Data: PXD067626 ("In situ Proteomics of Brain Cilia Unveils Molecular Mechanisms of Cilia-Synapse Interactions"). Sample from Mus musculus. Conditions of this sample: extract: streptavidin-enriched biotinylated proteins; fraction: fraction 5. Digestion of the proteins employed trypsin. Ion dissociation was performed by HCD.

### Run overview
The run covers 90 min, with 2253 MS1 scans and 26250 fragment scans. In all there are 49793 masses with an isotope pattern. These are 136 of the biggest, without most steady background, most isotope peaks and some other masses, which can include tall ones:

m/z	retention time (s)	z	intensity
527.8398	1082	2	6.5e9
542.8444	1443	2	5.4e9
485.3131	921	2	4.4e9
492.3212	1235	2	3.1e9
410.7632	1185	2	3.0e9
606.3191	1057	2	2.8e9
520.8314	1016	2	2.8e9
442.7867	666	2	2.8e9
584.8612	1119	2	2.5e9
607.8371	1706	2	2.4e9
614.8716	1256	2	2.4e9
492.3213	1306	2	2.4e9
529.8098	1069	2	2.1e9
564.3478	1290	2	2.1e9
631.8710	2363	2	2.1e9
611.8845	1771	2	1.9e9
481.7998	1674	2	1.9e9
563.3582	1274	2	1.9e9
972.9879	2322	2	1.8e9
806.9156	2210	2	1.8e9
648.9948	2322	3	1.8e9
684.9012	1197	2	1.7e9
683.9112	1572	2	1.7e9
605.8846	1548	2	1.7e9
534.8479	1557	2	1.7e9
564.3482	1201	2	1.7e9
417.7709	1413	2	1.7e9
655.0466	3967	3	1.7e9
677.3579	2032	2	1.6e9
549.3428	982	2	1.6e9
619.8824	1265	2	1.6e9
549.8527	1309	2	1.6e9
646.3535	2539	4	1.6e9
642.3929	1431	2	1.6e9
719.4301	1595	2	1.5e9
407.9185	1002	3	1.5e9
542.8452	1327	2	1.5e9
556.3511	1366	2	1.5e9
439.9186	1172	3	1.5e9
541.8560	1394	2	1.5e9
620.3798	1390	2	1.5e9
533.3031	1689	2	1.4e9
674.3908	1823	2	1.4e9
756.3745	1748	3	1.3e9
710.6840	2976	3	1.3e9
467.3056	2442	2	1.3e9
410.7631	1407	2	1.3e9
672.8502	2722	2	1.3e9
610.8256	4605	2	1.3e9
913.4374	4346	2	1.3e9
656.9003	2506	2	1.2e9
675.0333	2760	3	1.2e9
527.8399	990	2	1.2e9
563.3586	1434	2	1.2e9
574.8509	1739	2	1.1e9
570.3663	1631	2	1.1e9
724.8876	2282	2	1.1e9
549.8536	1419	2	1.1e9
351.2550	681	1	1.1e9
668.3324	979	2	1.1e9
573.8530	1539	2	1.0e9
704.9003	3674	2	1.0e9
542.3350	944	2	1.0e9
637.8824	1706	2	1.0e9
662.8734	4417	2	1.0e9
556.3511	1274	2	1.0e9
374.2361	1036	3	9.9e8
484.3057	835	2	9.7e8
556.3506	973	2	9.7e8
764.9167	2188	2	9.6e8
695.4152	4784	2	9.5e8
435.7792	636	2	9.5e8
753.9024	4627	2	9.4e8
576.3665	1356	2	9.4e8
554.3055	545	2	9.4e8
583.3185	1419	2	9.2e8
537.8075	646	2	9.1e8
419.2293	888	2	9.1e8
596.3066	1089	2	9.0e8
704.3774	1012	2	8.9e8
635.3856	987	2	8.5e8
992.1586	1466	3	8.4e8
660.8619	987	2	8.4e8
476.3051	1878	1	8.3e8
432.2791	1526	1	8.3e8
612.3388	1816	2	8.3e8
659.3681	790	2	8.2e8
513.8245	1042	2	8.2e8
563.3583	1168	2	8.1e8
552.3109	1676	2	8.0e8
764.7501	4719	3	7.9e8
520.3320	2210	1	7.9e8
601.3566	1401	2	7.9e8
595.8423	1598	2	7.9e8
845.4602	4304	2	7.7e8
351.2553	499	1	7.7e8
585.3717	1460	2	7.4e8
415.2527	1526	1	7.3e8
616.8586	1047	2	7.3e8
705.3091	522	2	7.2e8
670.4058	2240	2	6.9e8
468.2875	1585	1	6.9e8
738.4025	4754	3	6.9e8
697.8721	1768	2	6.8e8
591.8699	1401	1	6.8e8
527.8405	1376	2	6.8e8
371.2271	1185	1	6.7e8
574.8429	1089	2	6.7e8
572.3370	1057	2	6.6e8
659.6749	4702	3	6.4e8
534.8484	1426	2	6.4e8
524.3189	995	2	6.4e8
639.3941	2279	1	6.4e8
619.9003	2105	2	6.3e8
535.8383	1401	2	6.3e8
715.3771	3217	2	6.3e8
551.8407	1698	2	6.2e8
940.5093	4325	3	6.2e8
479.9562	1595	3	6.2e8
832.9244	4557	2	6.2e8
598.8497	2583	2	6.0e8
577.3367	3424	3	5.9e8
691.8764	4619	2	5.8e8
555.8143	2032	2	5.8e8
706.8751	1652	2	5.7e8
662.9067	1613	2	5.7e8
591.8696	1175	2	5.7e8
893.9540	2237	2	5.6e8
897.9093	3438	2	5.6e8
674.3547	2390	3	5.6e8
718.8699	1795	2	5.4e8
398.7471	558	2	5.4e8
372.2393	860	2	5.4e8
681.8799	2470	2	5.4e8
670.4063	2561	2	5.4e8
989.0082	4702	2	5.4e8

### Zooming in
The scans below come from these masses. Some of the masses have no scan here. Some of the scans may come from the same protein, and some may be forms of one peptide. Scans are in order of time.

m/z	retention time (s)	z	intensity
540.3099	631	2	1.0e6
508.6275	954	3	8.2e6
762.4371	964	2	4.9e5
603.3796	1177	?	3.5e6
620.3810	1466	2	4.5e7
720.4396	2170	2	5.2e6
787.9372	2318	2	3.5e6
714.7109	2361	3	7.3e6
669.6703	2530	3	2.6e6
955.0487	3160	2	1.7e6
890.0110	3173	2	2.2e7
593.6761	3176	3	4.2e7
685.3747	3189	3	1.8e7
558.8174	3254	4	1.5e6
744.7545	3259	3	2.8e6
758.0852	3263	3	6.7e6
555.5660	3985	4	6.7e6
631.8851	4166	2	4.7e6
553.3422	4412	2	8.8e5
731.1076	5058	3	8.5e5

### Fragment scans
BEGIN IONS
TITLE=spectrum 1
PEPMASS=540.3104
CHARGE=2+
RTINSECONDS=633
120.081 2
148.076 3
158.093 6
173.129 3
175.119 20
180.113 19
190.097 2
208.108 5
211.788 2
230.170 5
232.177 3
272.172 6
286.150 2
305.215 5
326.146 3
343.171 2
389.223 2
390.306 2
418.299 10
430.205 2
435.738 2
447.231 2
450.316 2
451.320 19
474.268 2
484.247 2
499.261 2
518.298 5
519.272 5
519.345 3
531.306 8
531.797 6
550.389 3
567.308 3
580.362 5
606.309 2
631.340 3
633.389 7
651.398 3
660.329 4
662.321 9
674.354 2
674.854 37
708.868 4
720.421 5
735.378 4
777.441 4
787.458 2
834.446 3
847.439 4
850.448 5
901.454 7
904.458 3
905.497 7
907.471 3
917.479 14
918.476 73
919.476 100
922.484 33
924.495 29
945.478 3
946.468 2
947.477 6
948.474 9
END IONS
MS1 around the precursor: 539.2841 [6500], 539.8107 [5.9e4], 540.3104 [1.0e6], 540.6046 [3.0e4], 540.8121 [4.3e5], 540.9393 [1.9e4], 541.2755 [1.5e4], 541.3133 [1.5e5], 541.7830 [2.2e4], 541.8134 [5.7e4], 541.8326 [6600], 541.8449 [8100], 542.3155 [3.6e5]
Fragment annotation: y1 175.119, y4 447.231, y6 662.321, b1 418.299, b2 519.345, b3 633.389, b4 720.421, b5 777.441, b6 905.497, y1-NH3 158.093, y2-NH3 286.150, y3-NH3 343.171, y4-NH3 430.205, a1 390.306, precursor-H2O²⁺ 531.306, precursor-NH3²⁺ 531.797, intact tag 305.215
ID: [TMTpro]-ITNSGQR
Estimated probability: 0.98
Source protein: Protein kinase C epsilon type (Prkce, P16054)

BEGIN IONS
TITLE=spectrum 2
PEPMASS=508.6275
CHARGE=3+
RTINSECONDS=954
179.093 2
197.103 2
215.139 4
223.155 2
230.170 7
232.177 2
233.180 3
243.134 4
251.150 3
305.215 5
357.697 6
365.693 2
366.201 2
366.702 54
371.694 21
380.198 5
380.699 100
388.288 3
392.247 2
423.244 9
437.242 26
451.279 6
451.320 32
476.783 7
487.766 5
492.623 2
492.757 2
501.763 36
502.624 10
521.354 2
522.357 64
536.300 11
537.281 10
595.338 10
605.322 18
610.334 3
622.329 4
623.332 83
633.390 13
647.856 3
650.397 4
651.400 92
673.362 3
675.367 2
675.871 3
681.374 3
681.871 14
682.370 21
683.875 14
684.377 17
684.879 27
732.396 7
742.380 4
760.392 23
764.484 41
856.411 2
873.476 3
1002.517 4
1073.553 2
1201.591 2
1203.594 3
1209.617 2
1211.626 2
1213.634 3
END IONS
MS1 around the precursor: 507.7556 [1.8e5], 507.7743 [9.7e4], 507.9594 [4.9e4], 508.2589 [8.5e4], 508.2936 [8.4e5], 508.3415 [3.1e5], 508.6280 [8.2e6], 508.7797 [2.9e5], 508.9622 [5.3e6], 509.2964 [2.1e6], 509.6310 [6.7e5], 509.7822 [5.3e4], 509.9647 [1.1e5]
Fragment annotation: y1 451.320, y2 522.357, y3 651.400, y4 764.484, y5²⁺ 451.279, b1 392.247, b3 536.300, b4 623.332, b5 760.392, b5²⁺ 380.699, b6 873.476, b6²⁺ 437.242, b7 1002.517, b7²⁺ 501.763, b8 1073.553, b8²⁺ 537.281, y3-H2O 633.390, b4-H2O 605.322, b5-H2O 742.380, b5-H2O²⁺ 371.694, b7-H2O²⁺ 492.757, a4 595.338, a5 732.396, precursor-H2O³⁺ 502.624, int. LE-CO 215.139, int. HL-CO 223.155, int. LE 243.134, int. HL 251.150, intact tag 305.215
ID: [TMTpro]-SSGSHLEAK[TMTpro]
Estimated probability: 0.99
Source protein: Voltage-gated monoatomic cation channel TMEM109 (Tmem109, Q3UBX0)

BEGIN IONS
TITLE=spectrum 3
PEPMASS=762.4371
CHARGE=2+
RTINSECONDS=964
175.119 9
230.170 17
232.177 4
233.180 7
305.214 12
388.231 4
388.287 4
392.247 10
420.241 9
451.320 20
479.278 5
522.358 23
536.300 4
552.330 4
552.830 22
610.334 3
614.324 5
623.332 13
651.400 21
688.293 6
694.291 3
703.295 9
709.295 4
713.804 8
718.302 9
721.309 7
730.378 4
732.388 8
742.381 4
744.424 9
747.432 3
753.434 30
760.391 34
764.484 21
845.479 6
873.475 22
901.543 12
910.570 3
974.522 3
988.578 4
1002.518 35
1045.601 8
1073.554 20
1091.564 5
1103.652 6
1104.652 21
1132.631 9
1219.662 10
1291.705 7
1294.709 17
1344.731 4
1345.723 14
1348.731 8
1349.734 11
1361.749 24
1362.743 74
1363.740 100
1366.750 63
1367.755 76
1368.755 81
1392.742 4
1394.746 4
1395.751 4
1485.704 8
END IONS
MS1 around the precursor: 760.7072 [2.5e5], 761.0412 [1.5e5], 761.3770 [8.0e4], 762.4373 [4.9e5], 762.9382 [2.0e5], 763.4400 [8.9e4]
The same neutral mass as scan 2, in a different charge state and at about the same time. The peaks in common include scan 2's b5, b6, b7, b8, y1, y2, y3 and y4.
Fragment annotation: y1 451.320, y2 522.358, y3 651.400, y4 764.484, y5 901.543, y6 988.578, y7 1045.601, y8 1132.631, b1 392.247, b2 479.278, b3 536.300, b4 623.332, b5 760.391, b6 873.475, b7 1002.518, b8 1073.554, b5-H2O 742.381, a6 845.479, a7 974.522, precursor-H2O²⁺ 753.434, intact tag 305.214
ID: [TMTpro]-SSGSHLEAK[TMTpro]
Estimated probability: 0.99
Source protein: Voltage-gated monoatomic cation channel TMEM109 (Tmem109, Q3UBX0)

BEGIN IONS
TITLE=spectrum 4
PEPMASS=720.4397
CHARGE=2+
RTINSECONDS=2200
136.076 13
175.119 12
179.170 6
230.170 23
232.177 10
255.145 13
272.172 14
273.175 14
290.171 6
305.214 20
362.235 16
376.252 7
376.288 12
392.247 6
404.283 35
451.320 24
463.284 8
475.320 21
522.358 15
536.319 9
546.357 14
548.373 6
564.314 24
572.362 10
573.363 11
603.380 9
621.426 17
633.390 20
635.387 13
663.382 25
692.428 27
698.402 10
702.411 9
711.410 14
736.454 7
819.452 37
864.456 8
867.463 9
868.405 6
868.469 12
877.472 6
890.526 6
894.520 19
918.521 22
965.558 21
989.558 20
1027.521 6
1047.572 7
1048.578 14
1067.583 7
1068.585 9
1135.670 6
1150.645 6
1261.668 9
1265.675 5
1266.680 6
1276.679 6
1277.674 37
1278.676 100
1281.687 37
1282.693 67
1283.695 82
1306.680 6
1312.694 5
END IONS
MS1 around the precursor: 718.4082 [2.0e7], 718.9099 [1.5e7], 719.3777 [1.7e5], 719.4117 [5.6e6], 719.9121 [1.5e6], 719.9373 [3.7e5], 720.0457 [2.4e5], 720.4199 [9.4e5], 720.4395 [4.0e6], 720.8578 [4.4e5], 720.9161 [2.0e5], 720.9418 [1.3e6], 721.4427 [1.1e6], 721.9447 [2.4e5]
Fragment annotation: y1 451.320, y2 522.358, y3 621.426, y4 736.454, y6 894.520, y7 965.558, b1 362.235, b2 475.320, b3 546.357, b4 603.380, b6 819.452, b7 918.521, b8 989.558, a7 890.526, intact tag 305.214
ID: [TMTpro]-GIAGTDVAK[TMTpro]
Estimated probability: 0.99
Source protein: Plasma membrane calcium-transporting ATPase 2 (Atp2b2, Q9R0K7) (or a close relative)

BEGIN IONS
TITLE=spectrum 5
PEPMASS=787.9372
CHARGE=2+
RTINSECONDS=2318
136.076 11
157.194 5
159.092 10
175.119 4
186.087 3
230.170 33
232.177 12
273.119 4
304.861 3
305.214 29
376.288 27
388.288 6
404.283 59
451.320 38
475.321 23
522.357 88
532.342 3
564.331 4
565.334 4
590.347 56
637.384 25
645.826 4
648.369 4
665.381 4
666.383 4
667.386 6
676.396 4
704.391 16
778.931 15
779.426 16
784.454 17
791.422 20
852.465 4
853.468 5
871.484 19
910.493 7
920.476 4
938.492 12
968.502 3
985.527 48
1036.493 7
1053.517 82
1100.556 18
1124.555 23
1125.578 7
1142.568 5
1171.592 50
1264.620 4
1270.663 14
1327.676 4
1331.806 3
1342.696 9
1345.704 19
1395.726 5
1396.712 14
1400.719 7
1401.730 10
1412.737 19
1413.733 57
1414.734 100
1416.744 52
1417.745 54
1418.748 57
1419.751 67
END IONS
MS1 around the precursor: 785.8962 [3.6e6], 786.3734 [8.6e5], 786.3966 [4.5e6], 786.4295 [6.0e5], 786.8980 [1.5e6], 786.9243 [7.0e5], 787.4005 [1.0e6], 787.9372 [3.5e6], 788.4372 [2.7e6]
Fragment annotation: y1 451.320, y2 522.357, y3 637.384, y4 784.454, y5 871.484, y6 985.527, y7 1100.556, y8 1171.592, b1 404.283, b2 475.321, b3 590.347, b4 704.391, b5 791.422, b6 938.492, b7 1053.517, b8 1124.555, y5-H2O 853.468, y6-NH3 968.502, b6-H2O 920.476, b7-NH3 1036.493, a1 376.288, a4 676.396, a6 910.493, precursor-H2O²⁺ 778.931, precursor-NH3²⁺ 779.426, intact tag 305.214
ID: [TMTpro]-VADNSFDAK[TMTpro]
Estimated probability: 0.99
Source protein: Nucleolar and coiled-body phosphoprotein 1 (Nolc1, E9Q5C9)

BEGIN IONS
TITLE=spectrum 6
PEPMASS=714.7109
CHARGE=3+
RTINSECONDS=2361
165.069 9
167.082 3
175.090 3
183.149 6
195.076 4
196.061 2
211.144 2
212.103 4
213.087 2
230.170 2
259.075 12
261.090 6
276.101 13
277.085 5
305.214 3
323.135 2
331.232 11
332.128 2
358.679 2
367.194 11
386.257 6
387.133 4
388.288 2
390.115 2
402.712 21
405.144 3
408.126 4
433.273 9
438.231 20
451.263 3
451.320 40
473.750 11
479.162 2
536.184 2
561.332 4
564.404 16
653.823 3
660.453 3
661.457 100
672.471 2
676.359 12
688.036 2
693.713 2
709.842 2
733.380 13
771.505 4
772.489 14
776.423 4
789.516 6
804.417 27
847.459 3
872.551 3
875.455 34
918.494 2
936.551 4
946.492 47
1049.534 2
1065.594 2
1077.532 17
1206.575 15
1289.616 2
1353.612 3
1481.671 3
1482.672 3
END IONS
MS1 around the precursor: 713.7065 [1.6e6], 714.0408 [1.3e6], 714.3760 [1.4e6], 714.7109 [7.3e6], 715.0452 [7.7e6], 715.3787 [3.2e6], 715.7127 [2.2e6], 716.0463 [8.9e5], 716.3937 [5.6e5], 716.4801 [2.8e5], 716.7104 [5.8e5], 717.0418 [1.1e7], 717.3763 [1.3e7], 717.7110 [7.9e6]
Fragment annotation: y1 451.320, y2 564.404, y3 661.457, y3²⁺ 331.232, y4 789.516, y5 936.551, y6 1065.594, b1 433.273, b2 561.332, b3 676.359, b4 733.380, b5 804.417, b6 875.455, b7 946.492, b8 1077.532, b9 1206.575, b10 1353.612, b11 1481.671, y4-H2O 771.505, y4-NH3 772.489, y5-CH4SO 872.551, b10-CH4SO 1289.616, a5 776.423, a6 847.459, a7 918.494, a8 1049.534, int. PL-CO 183.149, int. PL 211.144, int. EM[Oxidation]-H2O 259.075, int. ME 261.090, int. M[Oxidation]Q 276.101, int. EM[Oxidation] 277.085, int. AME 332.128, int. EM[Oxidation]Q-H2O 387.133, int. MEM[Oxidation]-H2O 390.115, int. EM[Oxidation]Q 405.144, int. MEM[Oxidation] 408.126, int. AMEM[Oxidation] 479.162, int. MEM[Oxidation]Q 536.184, intact tag 305.214, b11 isotope 1482.672
ID: [TMTpro]-QQDGAAAMEM[Oxidation]QPLK[TMTpro]
Estimated probability: 0.99
Source protein: Plasma membrane calcium-transporting ATPase 2 (Atp2b2, Q9R0K7)

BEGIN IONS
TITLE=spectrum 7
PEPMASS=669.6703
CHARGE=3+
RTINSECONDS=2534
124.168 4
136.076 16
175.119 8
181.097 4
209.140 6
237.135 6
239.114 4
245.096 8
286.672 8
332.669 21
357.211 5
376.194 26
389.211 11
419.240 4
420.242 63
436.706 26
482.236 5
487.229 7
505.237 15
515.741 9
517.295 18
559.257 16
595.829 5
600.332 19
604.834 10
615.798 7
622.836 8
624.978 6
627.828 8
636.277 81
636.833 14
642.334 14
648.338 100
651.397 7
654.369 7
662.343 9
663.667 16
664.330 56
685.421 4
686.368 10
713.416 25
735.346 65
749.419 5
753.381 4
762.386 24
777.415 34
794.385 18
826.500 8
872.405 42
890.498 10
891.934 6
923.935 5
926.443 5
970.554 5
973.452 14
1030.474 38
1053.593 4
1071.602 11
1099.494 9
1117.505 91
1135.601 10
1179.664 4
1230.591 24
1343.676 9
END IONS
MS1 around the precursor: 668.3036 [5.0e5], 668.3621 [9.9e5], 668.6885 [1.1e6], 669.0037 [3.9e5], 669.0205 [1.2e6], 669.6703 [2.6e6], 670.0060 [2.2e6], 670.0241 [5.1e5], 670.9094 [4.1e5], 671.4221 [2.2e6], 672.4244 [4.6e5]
Fragment annotation: y1 175.119, y4 376.194, y5 505.237, y6 636.277, y7 735.346, y8 872.405, y8²⁺ 436.706, y9 973.452, y9²⁺ 487.229, y10 1030.474, y10²⁺ 515.741, y11 1117.505, y11²⁺ 559.257, y12 1230.591, y12²⁺ 615.798, y13 1343.676, y15²⁺ 794.385, b1 420.242, b2 517.295, b3 664.330, b4 777.415, b5 890.498, b8 1135.601, b9²⁺ 636.833, b10²⁺ 686.368, y11-H2O 1099.494, y15-CH4SO²⁺ 762.386, b3-CH4SO 600.332, b4-CH4SO 713.416, b5-CH4SO 826.500, b7-CH4SO 970.554, b8-CH4SO 1071.602, b9-H2O²⁺ 627.828, a4 749.419, precursor-CH4SO³⁺ 648.338, precursor-H2O³⁺ 663.667, int. HV-CO 209.140, int. HV 237.135, int. TH 239.114, int. PM[Oxidation] 245.096
ID: [TMTpro]-DPM[Oxidation]LLSGTHVMEGSGR
Estimated probability: 0.99
Source protein: Plasma membrane calcium-transporting ATPase 2 (Atp2b2, Q9R0K7) (or a close relative)

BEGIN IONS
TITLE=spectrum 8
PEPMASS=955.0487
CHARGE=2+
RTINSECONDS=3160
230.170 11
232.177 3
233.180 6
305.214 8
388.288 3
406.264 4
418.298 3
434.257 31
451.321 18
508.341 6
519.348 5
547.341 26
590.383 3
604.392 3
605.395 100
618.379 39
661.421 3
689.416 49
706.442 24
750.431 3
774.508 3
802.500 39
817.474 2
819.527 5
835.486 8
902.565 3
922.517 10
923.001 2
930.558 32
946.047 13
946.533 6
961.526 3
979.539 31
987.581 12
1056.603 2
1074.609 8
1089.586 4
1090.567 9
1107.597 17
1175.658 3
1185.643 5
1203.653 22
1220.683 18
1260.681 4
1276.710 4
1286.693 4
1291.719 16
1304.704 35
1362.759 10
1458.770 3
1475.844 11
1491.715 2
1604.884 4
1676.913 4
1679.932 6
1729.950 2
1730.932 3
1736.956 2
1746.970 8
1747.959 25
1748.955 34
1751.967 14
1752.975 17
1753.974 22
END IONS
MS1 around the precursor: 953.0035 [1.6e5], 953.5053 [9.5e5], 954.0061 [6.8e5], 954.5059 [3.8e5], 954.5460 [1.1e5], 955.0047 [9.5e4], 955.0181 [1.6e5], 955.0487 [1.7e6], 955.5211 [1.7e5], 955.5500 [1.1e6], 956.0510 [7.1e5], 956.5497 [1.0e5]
Fragment annotation: y1 451.321, y2 508.341, y3 605.395, y4 706.442, y5 835.486, y6 922.517, y7 979.539, y8 1107.597, y9 1220.683, y10 1291.719, y11 1362.759, y12 1475.844, b1 434.257, b2 547.341, b3 618.379, b4 689.416, b5 802.500, b6 930.558, b7 987.581, b8 1074.609, b9 1203.653, b10 1304.704, b12 1458.770, y5-H2O 817.474, y7-H2O 961.526, y8-H2O 1089.586, y8-NH3 1090.567, b8-H2O 1056.603, b9-H2O 1185.643, b10-H2O 1286.693, a1 406.264, a2 519.348, a3 590.383, a4 661.421, a5 774.508, a6 902.565, a9 1175.658, a10 1276.710, precursor-H2O²⁺ 946.047, precursor-NH3²⁺ 946.533, intact tag 305.214
ID: [TMTpro]-ELAALQGSETPGK[TMTpro]
Estimated probability: 0.99
Source protein: Muscarinic acetylcholine receptor M1 (Chrm1, P12657)

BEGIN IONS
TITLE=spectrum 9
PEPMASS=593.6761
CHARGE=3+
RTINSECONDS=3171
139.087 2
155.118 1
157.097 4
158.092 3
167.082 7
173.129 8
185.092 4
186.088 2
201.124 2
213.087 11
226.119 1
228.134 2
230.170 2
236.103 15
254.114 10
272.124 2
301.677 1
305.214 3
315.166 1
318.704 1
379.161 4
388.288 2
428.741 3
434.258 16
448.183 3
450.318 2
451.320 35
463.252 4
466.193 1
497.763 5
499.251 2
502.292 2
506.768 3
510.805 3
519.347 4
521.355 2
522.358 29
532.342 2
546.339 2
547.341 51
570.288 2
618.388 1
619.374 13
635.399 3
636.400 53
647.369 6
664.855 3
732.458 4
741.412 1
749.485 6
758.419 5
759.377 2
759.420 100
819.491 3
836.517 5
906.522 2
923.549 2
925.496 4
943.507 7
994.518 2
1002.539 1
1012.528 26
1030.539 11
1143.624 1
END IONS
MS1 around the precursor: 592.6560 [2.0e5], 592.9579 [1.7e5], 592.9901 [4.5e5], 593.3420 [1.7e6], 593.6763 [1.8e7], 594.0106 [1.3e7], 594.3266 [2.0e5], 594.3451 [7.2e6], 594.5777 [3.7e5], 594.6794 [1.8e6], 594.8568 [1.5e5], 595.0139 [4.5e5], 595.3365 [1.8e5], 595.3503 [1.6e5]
Fragment annotation: y1 451.320, y2 522.358, y3 636.400, y3²⁺ 318.704, y4 749.485, y5 836.517, y6 923.549, y7²⁺ 510.805, b1 434.258, b2 547.341, b4 759.420, b6 943.507, b7 1030.539, b8 1143.624, y3-H2O 618.388, y3-NH3 619.374, y4-NH3 732.458, y5-NH3 819.491, y6-NH3 906.522, y7-NH3²⁺ 502.292, b4-H2O 741.412, b6-H2O 925.496, b7-H2O 1012.528, a2 519.347, a7 1002.539, int. PS-CO 157.097, int. NA-CO 158.092, int. PS-H2O 167.082, int. SI-CO 173.129, int. PS 185.092, int. NA 186.088, int. SI 201.124, int. PD 213.087, int. IN 228.134, int. PSS-H2O 254.114, int. PSS 272.124, int. SIN 315.166, int. PSSIN 499.251, int. PSSINA 570.288, intact tag 305.214
ID: [TMTpro]-EIPDPSSINAK[TMTpro]
Estimated probability: 0.99
Source protein: Plasma membrane calcium-transporting ATPase 2 (Atp2b2, Q9R0K7)

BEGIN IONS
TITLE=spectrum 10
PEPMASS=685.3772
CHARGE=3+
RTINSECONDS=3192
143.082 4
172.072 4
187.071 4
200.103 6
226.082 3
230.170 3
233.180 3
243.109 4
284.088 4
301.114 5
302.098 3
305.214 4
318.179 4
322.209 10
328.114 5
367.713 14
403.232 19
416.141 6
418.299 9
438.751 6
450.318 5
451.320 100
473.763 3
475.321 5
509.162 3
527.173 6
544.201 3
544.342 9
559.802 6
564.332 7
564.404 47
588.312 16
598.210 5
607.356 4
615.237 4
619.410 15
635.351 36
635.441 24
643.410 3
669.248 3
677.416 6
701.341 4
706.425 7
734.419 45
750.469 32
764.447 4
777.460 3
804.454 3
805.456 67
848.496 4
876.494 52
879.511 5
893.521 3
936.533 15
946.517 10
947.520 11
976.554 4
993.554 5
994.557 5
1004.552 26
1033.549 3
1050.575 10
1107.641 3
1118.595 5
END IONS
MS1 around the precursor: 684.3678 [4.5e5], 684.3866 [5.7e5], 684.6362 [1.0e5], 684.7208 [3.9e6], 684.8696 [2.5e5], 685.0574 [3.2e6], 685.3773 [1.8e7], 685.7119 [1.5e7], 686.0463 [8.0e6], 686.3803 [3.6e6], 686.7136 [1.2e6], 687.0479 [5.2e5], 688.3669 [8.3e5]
Fragment annotation: y1 451.320, y2 564.404, y3 635.441, y4 750.469, y5 879.511, y6 936.533, y7 1050.575, b1 418.299, b2 475.321, b3 635.351, b4 734.419, b5 805.456, b6 876.494, b7 1004.552, b8 1118.595, y7-NH3 1033.549, a3 607.356, a4 706.425, a5 777.460, a6 848.496, a7 976.554, int. AA 143.082, int. NG 172.072, int. GE 187.071, int. AQ 200.103, int. QN 243.109, int. GED-H2O 284.088, int. NGE 301.114, int. GED 302.098, int. NGED 416.141, intact tag 305.214
ID: [TMTpro]-LGC[Carbamidomethyl]VAAQNGEDAIK[TMTpro]
Estimated probability: 0.99
Source protein: Protein kinase C epsilon type (Prkce, P16054)
Likely also present: [TMTpro]-ATSISTQLPDDPAK[TMTpro]/3 at m/z 684.72, with b3 564.332, y3 619.410, b4 677.416, b5 764.447, y6 946.517, b7 993.554

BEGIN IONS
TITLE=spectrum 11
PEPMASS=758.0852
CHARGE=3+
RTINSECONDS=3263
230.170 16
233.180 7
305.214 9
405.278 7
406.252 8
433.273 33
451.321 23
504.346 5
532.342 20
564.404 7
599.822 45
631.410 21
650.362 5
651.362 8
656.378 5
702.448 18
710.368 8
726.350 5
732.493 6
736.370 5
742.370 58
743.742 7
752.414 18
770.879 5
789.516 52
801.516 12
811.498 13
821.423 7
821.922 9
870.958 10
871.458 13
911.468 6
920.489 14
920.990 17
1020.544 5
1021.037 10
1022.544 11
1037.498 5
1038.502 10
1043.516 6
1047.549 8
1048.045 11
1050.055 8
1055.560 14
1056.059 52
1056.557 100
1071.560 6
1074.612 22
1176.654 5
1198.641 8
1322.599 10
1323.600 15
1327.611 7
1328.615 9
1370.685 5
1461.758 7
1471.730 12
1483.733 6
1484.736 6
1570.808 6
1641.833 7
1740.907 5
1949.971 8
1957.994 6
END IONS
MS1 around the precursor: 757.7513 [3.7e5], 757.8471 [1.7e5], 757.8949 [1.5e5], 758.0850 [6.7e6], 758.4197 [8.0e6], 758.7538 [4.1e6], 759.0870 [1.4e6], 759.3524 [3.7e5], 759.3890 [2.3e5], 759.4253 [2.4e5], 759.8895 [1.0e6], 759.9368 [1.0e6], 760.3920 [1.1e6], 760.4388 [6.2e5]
Fragment annotation: none
ID: unassigned

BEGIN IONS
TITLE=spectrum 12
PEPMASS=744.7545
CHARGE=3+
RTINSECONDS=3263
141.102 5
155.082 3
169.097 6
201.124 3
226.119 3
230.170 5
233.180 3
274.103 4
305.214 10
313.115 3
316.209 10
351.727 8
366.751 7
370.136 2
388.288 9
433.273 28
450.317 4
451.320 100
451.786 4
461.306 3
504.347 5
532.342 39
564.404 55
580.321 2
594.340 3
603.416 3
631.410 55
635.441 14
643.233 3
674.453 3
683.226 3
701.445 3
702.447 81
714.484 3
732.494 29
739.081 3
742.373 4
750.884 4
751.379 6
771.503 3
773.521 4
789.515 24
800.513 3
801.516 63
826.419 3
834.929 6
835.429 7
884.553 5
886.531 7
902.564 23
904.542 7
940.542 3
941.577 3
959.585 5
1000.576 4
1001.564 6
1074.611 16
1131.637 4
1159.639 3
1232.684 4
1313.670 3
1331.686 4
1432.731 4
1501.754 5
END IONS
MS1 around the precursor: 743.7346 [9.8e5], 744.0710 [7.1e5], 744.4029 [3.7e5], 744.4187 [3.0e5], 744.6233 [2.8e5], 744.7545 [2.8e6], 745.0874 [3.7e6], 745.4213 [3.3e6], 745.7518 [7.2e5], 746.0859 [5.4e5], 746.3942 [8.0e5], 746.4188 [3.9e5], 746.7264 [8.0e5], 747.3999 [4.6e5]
Fragment annotation: y1 451.320, y2 564.404, y3 635.441, y4 732.494, y4²⁺ 366.751, y5 789.515, y6 886.531, y7 1000.576, b1 433.273, b2 532.342, b3 631.410, b4 702.447, b5 801.516, b6 902.564, b7 959.585, b8 1074.611, b9 1131.637, b10 1232.684, y4-H2O 714.484, y11-NH3 1313.670, b6-H2O 884.553, b7-H2O 941.577, a2 504.347, a3 603.416, a4 674.453, a5 773.521, precursor-NH3³⁺ 739.081, int. PA-CO 141.102, int. GP 155.082, int. PA 169.097, int. VT 201.124, int. GPA 226.119, int. TGD 274.103, int. TND[Dehydrated] 313.115, int. GTND[Dehydrated] 370.136, intact tag 305.214
ID: [TMTpro]-QVVAVTGDGTND[Dehydrated]GPALK[TMTpro]
Estimated probability: 0.45
Alternative assignments: [TMTpro]-QVVAVTGDGT[Dehydrated]NDGPALK[TMTpro] 0.40
Source protein: Plasma membrane calcium-transporting ATPase 2 (Atp2b2, Q9R0K7) (or a close relative)

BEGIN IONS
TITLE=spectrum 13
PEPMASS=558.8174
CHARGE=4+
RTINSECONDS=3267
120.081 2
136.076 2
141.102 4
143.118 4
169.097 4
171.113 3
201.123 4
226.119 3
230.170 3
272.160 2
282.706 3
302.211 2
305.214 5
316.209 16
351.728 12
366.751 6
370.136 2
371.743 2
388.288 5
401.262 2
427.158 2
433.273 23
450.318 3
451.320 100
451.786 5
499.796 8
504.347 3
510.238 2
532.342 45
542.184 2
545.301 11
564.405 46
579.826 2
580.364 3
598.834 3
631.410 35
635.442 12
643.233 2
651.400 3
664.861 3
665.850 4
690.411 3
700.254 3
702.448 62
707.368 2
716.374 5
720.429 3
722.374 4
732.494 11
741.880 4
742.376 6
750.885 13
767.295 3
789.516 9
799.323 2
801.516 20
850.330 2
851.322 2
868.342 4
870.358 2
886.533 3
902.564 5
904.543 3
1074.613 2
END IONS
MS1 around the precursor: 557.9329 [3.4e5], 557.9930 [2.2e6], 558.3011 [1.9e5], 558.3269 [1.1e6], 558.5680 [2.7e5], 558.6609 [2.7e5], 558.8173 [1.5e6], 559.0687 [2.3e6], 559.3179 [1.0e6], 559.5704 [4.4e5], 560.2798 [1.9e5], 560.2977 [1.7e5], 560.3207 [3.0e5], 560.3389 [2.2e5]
Fragment annotation: y1 451.320, y2 564.405, y2²⁺ 282.706, y3 635.442, y4 732.494, y4²⁺ 366.751, y5 789.516, y6 904.543, y9²⁺ 579.826, y11²⁺ 665.850, y12²⁺ 716.374, b1 433.273, b2 532.342, b3 631.410, b4 702.448, b5 801.516, b6 902.564, b8 1074.613, y6-H2O 886.533, y12-H2O²⁺ 707.368, a2 504.347, int. PA-CO 141.102, int. VA-CO 143.118, int. PA 169.097, int. VA 171.113, int. VT 201.123, int. GPA 226.119, int. AVT 272.160, int. DGT[Dehydrated]N 370.136, intact tag 305.214
ID: [TMTpro]-QVVAVTGDGT[Dehydrated]NDGPALK[TMTpro]
Estimated probability: 0.80
Source protein: Plasma membrane calcium-transporting ATPase 2 (Atp2b2, Q9R0K7) (or a close relative), if the peptide is right

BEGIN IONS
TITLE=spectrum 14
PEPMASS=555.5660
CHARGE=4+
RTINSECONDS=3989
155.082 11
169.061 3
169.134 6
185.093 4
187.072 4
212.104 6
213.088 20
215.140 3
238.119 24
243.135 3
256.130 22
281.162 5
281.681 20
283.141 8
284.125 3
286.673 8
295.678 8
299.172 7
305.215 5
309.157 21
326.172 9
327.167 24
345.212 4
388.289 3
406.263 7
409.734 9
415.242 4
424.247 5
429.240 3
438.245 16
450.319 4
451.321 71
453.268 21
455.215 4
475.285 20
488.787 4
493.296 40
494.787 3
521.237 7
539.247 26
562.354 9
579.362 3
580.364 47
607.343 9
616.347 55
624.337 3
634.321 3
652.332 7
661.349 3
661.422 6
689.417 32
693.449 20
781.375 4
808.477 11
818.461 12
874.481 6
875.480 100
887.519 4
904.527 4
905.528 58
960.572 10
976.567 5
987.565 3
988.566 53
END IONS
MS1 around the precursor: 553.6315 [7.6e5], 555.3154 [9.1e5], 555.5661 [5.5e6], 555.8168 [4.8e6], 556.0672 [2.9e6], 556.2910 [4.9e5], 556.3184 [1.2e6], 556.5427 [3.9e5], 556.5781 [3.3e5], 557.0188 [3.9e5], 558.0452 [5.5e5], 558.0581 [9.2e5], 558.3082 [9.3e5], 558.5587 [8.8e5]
Fragment annotation: y1 451.321, y2 580.364, y3 693.449, y4 808.477, y5 905.528, y5²⁺ 453.268, y6 976.567, y6²⁺ 488.787, y9²⁺ 616.347, b1 406.263, b2 493.296, b4 689.417, b5 818.461, b6 875.480, b7 988.566, y2-H2O²⁺ 281.681, y5-H2O 887.519, y9-H2O²⁺ 607.343, b2-H2O 475.285, a3 562.354, a4 661.422, a7 960.572, int. PG 155.082, int. EG-H2O 169.061, int. SP 185.093, int. EG 187.072, int. PD 213.088, int. LE-CO 215.140, int. PGT-H2O 238.119, int. LE 243.135, int. PGT 256.130, int. APD 284.125, int. PVE 326.172, int. PGTA 327.167, int. PDLE 455.215, int. PGTAPD 539.247, intact tag 305.215
ID: [TMTpro]-TSPVEGLPGTAPDLEK[TMTpro]
Estimated probability: 0.99
Source protein: Plasma membrane calcium-transporting ATPase 2 (Atp2b2, Q9R0K7)

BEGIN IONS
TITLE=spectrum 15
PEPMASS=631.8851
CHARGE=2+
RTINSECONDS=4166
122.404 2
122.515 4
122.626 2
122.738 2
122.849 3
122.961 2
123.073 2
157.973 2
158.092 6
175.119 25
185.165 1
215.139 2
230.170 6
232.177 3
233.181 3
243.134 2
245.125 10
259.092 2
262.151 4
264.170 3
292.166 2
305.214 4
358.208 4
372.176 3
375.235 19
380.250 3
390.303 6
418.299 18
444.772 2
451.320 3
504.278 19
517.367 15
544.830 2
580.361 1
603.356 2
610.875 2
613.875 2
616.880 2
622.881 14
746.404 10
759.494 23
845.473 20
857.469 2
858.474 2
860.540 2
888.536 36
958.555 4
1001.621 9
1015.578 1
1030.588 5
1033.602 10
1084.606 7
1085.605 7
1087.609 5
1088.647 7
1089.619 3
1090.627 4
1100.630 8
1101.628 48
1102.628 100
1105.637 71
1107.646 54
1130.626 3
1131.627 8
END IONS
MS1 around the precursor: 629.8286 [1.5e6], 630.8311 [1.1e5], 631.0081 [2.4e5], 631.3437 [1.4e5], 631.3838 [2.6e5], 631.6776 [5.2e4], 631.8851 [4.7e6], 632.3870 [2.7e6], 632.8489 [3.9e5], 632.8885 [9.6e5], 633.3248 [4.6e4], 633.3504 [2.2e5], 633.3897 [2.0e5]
Fragment annotation: y1 175.119, y2 262.151, y3 375.235, y4 504.278, y6 746.404, y7 845.473, b1 418.299, b2 517.367, b4 759.494, b5 888.536, b6 1001.621, b7 1088.647, y1-NH3 158.092, y2-NH3 245.125, y3-NH3 358.208, a1 390.303, a5 860.540, precursor-H2O²⁺ 622.881, int. LEE 372.176, intact tag 305.214
ID: [TMTpro]-LVLEELSR
Estimated probability: 0.99
Source protein: Endoribonuclease YbeY (Ybey, Q8CAV0)

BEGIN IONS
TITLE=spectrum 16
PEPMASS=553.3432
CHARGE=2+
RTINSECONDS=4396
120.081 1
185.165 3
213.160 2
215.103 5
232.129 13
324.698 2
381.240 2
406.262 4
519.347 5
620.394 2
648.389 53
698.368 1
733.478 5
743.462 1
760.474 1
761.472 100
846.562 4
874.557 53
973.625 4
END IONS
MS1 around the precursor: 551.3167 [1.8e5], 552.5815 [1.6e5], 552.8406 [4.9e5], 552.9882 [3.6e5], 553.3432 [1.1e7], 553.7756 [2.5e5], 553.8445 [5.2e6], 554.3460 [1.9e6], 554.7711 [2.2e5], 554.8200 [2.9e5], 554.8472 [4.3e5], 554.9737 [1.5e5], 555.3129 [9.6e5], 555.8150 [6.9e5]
Fragment annotation: y2 232.129, b1 406.262, b2 519.347, b3 648.389, b4 761.472, b5 874.557, b6 973.625, y2-NH3 215.103, b4-H2O 743.462, a3 620.394, a4 733.478, a5 846.562, int. LV-CO 185.165, int. LV 213.160
ID: [TMTpro]-TLELLVN
Estimated probability: 0.99
Source protein: Plasma membrane calcium-transporting ATPase 2 (Atp2b2, Q9R0K7)

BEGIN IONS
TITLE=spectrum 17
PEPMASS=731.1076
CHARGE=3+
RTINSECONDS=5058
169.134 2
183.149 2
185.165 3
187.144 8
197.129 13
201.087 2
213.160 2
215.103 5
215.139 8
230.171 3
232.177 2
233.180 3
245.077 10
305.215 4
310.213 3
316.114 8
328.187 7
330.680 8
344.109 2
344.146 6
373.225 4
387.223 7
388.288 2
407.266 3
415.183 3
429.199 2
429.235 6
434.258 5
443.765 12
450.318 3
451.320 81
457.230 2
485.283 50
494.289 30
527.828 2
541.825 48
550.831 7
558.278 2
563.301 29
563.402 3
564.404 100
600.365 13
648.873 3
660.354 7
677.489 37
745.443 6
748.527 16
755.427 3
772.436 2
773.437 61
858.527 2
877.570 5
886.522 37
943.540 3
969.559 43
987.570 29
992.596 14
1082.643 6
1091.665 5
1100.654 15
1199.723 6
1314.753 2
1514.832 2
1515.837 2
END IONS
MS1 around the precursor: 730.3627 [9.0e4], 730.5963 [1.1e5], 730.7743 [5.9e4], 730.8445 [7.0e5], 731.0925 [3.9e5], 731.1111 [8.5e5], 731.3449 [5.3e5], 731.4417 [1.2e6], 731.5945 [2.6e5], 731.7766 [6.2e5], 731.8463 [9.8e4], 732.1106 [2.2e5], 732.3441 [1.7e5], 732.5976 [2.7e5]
Fragment annotation: y1 451.320, y2 564.404, y3 677.489, y4 748.527, y5 877.570, y6 992.596, y7 1091.665, b1 434.258, b2 563.301, b3 660.354, b4 773.437, b5 886.522, b6 987.570, b7 1100.654, b8 1199.723, b9 1314.753, b11 1514.832, b4-H2O 755.427, b6-H2O 969.559, b7-H2O 1082.643, a4 745.443, a5 858.527, int. LV-CO 185.165, int. LT-CO 187.144, int. LT-H2O 197.129, int. EA 201.087, int. LV 213.160, int. VD 215.103, int. LT 215.139, int. DE 245.077, int. DEA 316.114, int. LVD 328.187, int. VDE 344.146, int. VDEA 415.183, int. DEAI 429.199, int. TLVD 429.235, int. LVDE 457.230, intact tag 305.215, b11 isotope 1515.837
ID: [TMTpro]-EEPILTLVDEAIIK[TMTpro]
Estimated probability: 0.99
Source protein: Protein kinase C epsilon type (Prkce, P16054)

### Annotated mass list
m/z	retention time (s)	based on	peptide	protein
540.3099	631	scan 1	[TMTpro]-ITNSGQR	Prkce
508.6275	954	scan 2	[TMTpro]-SSGSHLEAK[TMTpro]	Tmem109
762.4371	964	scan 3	[TMTpro]-SSGSHLEAK[TMTpro]	Tmem109
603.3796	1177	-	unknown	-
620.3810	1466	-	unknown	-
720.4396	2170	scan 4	[TMTpro]-GIAGTDVAK[TMTpro]	Atp2b2 (or a close relative)
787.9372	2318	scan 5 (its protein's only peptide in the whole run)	[TMTpro]-VADNSFDAK[TMTpro]	Nolc1 (rests on one peptide)
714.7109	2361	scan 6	[TMTpro]-QQDGAAAMEM[Oxidation]QPLK[TMTpro]	Atp2b2
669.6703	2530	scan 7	[TMTpro]-DPM[Oxidation]LLSGTHVMEGSGR	Atp2b2 (or a close relative)
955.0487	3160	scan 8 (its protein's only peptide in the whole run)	[TMTpro]-ELAALQGSETPGK[TMTpro]	Chrm1 (rests on one peptide)
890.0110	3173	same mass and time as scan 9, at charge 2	[TMTpro]-EIPDPSSINAK[TMTpro]	Atp2b2
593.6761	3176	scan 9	[TMTpro]-EIPDPSSINAK[TMTpro]	Atp2b2
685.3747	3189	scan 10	[TMTpro]-LGC[Carbamidomethyl]VAAQNGEDAIK[TMTpro]	Prkce
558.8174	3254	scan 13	[TMTpro]-QVVAVTGDGT[Dehydrated]NDGPALK[TMTpro] (uncertain)	Atp2b2 (or a close relative), if the peptide is right
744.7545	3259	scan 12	[TMTpro]-QVVAVTGDGTND[Dehydrated]GPALK[TMTpro] (site uncertain)	Atp2b2 (or a close relative)
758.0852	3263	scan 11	unknown	-
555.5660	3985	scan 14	[TMTpro]-TSPVEGLPGTAPDLEK[TMTpro]	Atp2b2
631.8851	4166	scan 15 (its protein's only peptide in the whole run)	[TMTpro]-LVLEELSR	Ybey (rests on one peptide)
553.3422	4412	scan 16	[TMTpro]-TLELLVN	Atp2b2
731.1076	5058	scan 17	[TMTpro]-EEPILTLVDEAIIK[TMTpro]	Prkce

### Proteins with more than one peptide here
- Scans 1, 10 and 17: 3 peptides of Protein kinase C epsilon type (Prkce, P16054). These scans cover residues 313-319, 650-663 and 705-718 of its 737 residues.
- Scans 4, 6, 7, 9, 12, 14 and 16: 7 peptides of Plasma membrane calcium-transporting ATPase 2 (Atp2b2, Q9R0K7). These scans cover residues 62-77, 255-270, 305-318, 478-495, 768-784 and 793-801 of its 1198 residues. 3 of the peptides could also come from a close relative. Scan 13 may belong here too.